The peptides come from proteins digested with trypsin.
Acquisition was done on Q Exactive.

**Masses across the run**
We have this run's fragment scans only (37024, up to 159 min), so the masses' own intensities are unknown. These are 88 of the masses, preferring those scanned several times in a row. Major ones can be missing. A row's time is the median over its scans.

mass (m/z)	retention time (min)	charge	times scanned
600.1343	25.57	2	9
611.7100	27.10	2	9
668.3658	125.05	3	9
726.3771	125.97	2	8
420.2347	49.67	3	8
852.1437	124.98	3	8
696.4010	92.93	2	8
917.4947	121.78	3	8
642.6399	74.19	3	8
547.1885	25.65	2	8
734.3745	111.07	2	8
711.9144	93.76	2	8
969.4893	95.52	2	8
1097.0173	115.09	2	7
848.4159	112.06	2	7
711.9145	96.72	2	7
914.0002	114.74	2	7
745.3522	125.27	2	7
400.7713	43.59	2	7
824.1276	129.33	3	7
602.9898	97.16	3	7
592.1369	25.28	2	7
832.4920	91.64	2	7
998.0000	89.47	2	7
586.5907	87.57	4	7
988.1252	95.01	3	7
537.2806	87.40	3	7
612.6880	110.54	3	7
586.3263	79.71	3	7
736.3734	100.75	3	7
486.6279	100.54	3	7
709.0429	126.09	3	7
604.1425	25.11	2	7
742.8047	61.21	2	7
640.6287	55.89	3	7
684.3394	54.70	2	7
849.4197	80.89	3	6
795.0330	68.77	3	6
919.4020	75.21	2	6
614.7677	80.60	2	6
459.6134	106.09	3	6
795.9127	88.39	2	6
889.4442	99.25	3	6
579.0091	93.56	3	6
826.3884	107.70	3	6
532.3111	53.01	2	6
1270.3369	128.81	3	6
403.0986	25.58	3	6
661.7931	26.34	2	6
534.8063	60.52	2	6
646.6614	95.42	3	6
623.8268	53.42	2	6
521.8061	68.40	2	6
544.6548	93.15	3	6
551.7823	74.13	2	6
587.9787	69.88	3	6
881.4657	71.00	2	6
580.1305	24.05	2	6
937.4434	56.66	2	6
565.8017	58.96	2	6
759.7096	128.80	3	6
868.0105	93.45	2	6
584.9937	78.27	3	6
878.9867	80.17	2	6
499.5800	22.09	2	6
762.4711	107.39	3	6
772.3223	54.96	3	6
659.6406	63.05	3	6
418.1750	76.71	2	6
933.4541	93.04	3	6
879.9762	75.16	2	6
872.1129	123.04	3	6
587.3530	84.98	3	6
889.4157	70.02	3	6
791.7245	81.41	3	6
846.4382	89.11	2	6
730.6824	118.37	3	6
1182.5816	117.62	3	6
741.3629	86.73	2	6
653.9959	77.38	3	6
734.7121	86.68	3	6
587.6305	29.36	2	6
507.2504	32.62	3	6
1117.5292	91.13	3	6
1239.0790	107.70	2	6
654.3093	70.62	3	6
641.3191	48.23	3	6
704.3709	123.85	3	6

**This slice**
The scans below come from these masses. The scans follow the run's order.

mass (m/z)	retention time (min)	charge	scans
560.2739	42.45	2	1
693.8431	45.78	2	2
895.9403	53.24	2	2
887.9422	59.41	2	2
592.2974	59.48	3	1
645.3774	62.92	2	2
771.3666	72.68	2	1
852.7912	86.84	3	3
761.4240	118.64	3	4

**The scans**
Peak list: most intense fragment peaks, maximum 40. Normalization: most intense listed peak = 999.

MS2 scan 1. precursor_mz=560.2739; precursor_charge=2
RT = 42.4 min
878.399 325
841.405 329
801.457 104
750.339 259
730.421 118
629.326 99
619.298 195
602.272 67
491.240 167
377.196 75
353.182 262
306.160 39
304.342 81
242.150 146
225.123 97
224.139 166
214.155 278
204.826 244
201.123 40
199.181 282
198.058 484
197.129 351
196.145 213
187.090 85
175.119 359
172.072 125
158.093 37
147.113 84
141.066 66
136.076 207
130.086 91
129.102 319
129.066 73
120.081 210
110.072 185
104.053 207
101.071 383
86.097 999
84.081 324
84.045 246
Fragment annotation: 84.045: Q-NH3 immonium, 86.097: L/I immonium, 101.071: a1, 104.053: M immonium, 158.093: y1-NH3, 175.119: y1, 214.155: a2, 224.139: b2-H2O, 225.123: b2-NH3, 242.150: b2, 306.160: y2, 353.182: b3-NH3, 377.196: y3, 491.240: y4, 602.272: y5-NH3, 619.298: y5, 750.339: y6, 878.399: y7
Assignment: QLQMQNAMR, probability 99%

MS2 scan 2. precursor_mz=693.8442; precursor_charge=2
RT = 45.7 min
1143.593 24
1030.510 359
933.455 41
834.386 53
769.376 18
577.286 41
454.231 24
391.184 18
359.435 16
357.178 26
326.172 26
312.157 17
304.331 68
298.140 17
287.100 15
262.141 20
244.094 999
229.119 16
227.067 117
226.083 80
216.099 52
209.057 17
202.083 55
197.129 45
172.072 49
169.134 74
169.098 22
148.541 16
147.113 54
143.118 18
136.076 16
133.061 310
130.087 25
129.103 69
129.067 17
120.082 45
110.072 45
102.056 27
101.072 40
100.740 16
Fragment annotation: 101.072: Q immonium, 102.056: E immonium, 129.103: y1-H2O, 130.087: y1-NH3, 147.113: y1, 169.134: internal PV-CO, 197.129: internal PV, 216.099: a2, 226.083: b2-H2O, 227.067: b2-NH3, 229.119: internal VE, 244.094: b2, 262.141: y2, 326.172: internal PVE, 357.178: b3, 391.184: y3, 454.231: b4, 577.286: y5, 834.386: y7, 933.455: y8, 1030.510: y9, 1143.593: y10
Assignment: DQIPVEQSVEDK, probability 99%

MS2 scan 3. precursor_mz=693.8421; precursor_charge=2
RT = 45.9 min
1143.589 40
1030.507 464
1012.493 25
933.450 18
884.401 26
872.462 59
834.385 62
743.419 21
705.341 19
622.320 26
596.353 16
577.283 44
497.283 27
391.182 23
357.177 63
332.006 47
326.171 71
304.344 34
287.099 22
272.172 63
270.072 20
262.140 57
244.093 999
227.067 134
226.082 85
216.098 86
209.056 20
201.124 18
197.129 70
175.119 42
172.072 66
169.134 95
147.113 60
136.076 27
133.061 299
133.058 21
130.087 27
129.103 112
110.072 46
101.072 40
Same precursor as scan 2 and at about the same time. Recurring here: that scan's y1, y2, y3, y5, y7, y8, y9 and y10.
Fragment annotation: 101.072: Q immonium, 129.103: y1-H2O, 130.087: y1-NH3, 147.113: y1, 169.134: internal PV-CO, 197.129: internal PV, 216.098: a2, 226.082: b2-H2O, 227.067: b2-NH3, 244.093: b2, 262.140: y2, 326.171: internal PVE, 357.177: b3, 391.182: y3, 577.283: y5, 705.341: y6, 834.385: y7, 933.450: y8, 1012.493: y9-H2O, 1030.507: y9, 1143.589: y10
Assignment: DQIPVEQSVEDK, probability 99%

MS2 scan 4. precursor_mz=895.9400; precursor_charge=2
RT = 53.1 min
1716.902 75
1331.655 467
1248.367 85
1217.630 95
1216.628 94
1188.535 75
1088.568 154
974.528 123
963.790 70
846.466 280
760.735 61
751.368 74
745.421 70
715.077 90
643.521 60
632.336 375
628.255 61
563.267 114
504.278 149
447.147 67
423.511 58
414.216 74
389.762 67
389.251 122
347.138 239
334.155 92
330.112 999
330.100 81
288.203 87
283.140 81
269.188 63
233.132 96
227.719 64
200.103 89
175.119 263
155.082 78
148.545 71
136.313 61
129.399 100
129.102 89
Fragment annotation: 175.119: y1, 200.103: b2, 283.140: b3-CH4SO, 288.203: y2, 330.112: b3-NH3, 347.138: b3, 389.251: y3, 504.278: y4, 632.336: y5, 745.421: y6, 846.466: y7, 974.528: y8, 1088.568: y9, 1216.628: y10, 1217.630: y10 iso1, 1331.655: y11
Assignment: QAM[Oxidation]IDQNQTLQDTIR, probability 99%

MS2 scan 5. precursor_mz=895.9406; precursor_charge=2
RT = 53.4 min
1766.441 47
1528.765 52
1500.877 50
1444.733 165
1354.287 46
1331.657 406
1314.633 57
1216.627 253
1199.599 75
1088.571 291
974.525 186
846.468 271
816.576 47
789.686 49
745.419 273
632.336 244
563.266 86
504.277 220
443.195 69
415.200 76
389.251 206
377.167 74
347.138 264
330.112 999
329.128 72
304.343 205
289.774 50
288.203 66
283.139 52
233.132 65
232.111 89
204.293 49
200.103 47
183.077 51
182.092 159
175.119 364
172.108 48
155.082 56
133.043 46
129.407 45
The same precursor as scan 4 and at about the same time. Recurring here: that scan's y4, y5, y6, y7, y8, y9, y10 and y11.
Fragment annotation: 172.108: a2, 175.119: y1, 182.092: b2-H2O, 183.077: b2-NH3, 200.103: b2, 283.139: b3-CH4SO, 288.203: y2, 329.128: b3-H2O, 330.112: b3-NH3, 347.138: b3, 389.251: y3, 443.195: b4-NH3, 504.277: y4, 632.336: y5, 745.419: y6, 846.468: y7, 974.525: y8, 1088.571: y9, 1199.599: y10-NH3, 1216.627: y10, 1314.633: y11-NH3, 1331.657: y11, 1444.733: y12
Assignment: QAM[Oxidation]IDQNQTLQDTIR, probability 99%

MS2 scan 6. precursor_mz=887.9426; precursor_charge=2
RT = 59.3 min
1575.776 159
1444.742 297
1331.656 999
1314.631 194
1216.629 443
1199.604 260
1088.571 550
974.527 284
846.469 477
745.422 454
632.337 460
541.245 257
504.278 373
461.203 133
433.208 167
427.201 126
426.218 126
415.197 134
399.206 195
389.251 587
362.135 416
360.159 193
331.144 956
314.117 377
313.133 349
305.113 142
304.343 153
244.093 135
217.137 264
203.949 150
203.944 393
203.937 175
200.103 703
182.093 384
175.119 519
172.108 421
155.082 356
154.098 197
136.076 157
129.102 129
Against scan 4, the neutral mass is about 15.99 Da lighter. Shared peaks include that scan's y4, y5, y6, y7, y8, y9, y10 and y11. Shifted by that mass: scan 4's b3 to 331.144.
Fragment annotation: 172.108: a2, 175.119: y1, 182.093: b2-H2O, 200.103: b2, 244.093: internal DQ, 313.133: b3-H2O, 314.117: b3-NH3, 331.144: b3, 360.159: internal MID, 389.251: y3, 426.218: b4-H2O, 427.201: b4-NH3, 504.278: y4, 541.245: b5-H2O, 632.337: y5, 745.422: y6, 846.469: y7, 974.527: y8, 1088.571: y9, 1199.604: y10-NH3, 1216.629: y10, 1314.631: y11-NH3, 1331.656: y11, 1444.742: y12, 1575.776: y13
Assignment: QAMIDQNQTLQDTIR, probability 99%

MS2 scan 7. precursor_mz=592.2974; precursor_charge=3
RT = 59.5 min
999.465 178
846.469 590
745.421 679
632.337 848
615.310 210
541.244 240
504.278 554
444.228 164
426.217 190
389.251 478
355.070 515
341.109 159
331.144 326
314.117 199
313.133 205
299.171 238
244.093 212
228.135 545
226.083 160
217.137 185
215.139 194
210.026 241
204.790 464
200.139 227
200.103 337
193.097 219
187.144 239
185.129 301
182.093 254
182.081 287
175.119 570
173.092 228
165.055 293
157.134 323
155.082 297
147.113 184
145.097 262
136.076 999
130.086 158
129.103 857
Same neutral mass as scan 6, in a different charge state and at about the same time. The peaks in common include that scan's b2, b3, y1, y3, y4, y5, y6 and y7.
Fragment annotation: 175.119: y1, 182.093: b2-H2O, 187.144: internal TL-CO, 200.103: b2, 215.139: internal TL, 244.093: internal DQ, 313.133: b3-H2O, 314.117: b3-NH3, 331.144: b3, 389.251: y3, 426.217: b4-H2O, 444.228: b4, 504.278: y4, 541.244: b5-H2O, 615.310: y5-NH3, 632.337: y5, 745.421: y6, 846.469: y7
Assignment: QAMIDQNQTLQDTIR, probability 99%

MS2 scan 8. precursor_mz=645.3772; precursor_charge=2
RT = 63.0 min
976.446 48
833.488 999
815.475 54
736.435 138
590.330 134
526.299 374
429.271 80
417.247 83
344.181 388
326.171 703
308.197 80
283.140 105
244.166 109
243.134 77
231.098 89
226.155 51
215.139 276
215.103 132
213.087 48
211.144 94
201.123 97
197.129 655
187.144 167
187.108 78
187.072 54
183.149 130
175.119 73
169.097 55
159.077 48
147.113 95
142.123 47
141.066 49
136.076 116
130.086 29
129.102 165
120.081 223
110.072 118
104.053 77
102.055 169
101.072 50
Fragment annotation: 101.072: Q immonium, 102.055: E immonium, 129.102: y1-H2O, 130.086: y1-NH3, 147.113: y1, 183.149: internal IP-CO, 187.144: a2, 197.129: b2-H2O, 211.144: internal IP, 213.087: internal TE-H2O, 215.139: b2, 226.155: y2-H2O, 231.098: internal TE, 243.134: internal EI, 244.166: y2, 283.140: internal PGQ, 308.197: internal IPP, 326.171: b3-H2O, 344.181: b3, 417.247: y8^2, 526.299: y5, 590.330: internal PPLPGQ, 736.435: y7, 833.488: y8
Assignment: LTEIPPLPGQPK, probability 99%

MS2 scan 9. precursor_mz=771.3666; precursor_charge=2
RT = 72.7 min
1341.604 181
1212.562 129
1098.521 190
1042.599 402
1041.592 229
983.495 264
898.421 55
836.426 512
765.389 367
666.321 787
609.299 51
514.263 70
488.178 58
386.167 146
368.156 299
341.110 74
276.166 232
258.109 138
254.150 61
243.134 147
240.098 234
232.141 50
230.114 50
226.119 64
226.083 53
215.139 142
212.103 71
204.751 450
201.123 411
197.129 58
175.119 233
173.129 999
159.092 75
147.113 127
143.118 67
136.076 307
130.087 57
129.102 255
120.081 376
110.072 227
Fragment annotation: 120.081: F immonium, 173.129: a2, 175.119: y1, 201.123: b2, 215.139: internal IE-CO, 243.134: internal IE, 276.166: y2, 609.299: y5, 666.321: y6, 765.389: y7, 836.426: y8, 983.495: y9, 1098.521: y10, 1212.562: y11, 1341.604: y12
Assignment: SIENDFAVGGFETR, probability 99%

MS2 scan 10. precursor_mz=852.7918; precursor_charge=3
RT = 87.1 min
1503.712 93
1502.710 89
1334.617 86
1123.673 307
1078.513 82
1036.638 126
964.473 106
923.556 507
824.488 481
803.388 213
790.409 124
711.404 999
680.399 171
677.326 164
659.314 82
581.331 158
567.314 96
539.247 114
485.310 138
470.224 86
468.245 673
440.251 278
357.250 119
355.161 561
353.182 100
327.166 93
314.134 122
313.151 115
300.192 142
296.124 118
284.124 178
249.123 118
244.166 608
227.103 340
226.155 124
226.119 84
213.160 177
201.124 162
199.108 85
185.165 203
Fragment annotation: 185.165: internal VL-CO, 199.108: internal PE-CO, 201.124: internal LS, 213.160: internal VL, 226.155: y2-H2O, 227.103: internal PE, 244.166: y2, 249.123: b2, 284.124: internal PEG, 296.124: internal SPE-H2O, 300.192: internal VLS, 314.134: internal SPE, 355.161: internal PEGA, 357.250: y3, 468.245: internal PEGAI, 470.224: internal PESGV, 485.310: y5, 659.314: b7-H2O, 677.326: b7, 711.404: y7, 790.409: b8, 824.488: y8, 923.556: y9, 964.473: b10, 1036.638: y10, 1123.673: y11, 1334.617: b14, 1502.710: b16-H2O, 1503.712: b16-H2O iso1
Assignment: FTSQGGVLSSPESGVSIVIPEGAIPK, probability 99%

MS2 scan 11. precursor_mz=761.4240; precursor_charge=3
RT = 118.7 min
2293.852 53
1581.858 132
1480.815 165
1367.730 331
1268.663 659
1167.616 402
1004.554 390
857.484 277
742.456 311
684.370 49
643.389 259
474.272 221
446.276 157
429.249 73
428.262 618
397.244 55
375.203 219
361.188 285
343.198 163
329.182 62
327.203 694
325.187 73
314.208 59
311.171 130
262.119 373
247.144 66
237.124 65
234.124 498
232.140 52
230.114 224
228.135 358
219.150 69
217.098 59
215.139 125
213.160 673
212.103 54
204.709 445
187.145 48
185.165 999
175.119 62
Fragment annotation: 175.119: y1, 185.165: a2, 187.145: internal TL-CO, 212.103: internal QT-H2O, 213.160: b2, 215.139: internal TL, 219.150: internal FV-CO, 228.135: internal LN, 230.114: internal QT, 232.140: y2, 234.124: internal NF-CO, 247.144: internal FV, 262.119: internal NF, 311.171: internal VQT-H2O, 314.208: internal TLV, 325.187: internal QTL-H2O, 327.203: b3, 329.182: internal VQT, 343.198: internal QTL, 361.188: internal NFV, 375.203: internal LNF, 428.262: y4, 429.249: y8^2, 446.276: a4, 474.272: b4, 643.389: y6, 684.370: y12^2, 742.456: y7, 857.484: y8, 1004.554: y9, 1167.616: y10, 1268.663: y11, 1367.730: y12, 1480.815: y13, 1581.858: y14
Assignment: VLNFVQTLVTYFDVSKPVGR, probability 99%

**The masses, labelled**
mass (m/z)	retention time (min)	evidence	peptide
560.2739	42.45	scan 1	QLQMQNAMR
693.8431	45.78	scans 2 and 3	DQIPVEQSVEDK
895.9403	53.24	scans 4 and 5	QAM[Oxidation]IDQNQTLQDTIR
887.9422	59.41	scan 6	QAMIDQNQTLQDTIR
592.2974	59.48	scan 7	QAMIDQNQTLQDTIR
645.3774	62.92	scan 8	LTEIPPLPGQPK
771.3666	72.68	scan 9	SIENDFAVGGFETR
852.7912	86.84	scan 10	FTSQGGVLSSPESGVSIVIPEGAIPK
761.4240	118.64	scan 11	VLNFVQTLVTYFDVSKPVGR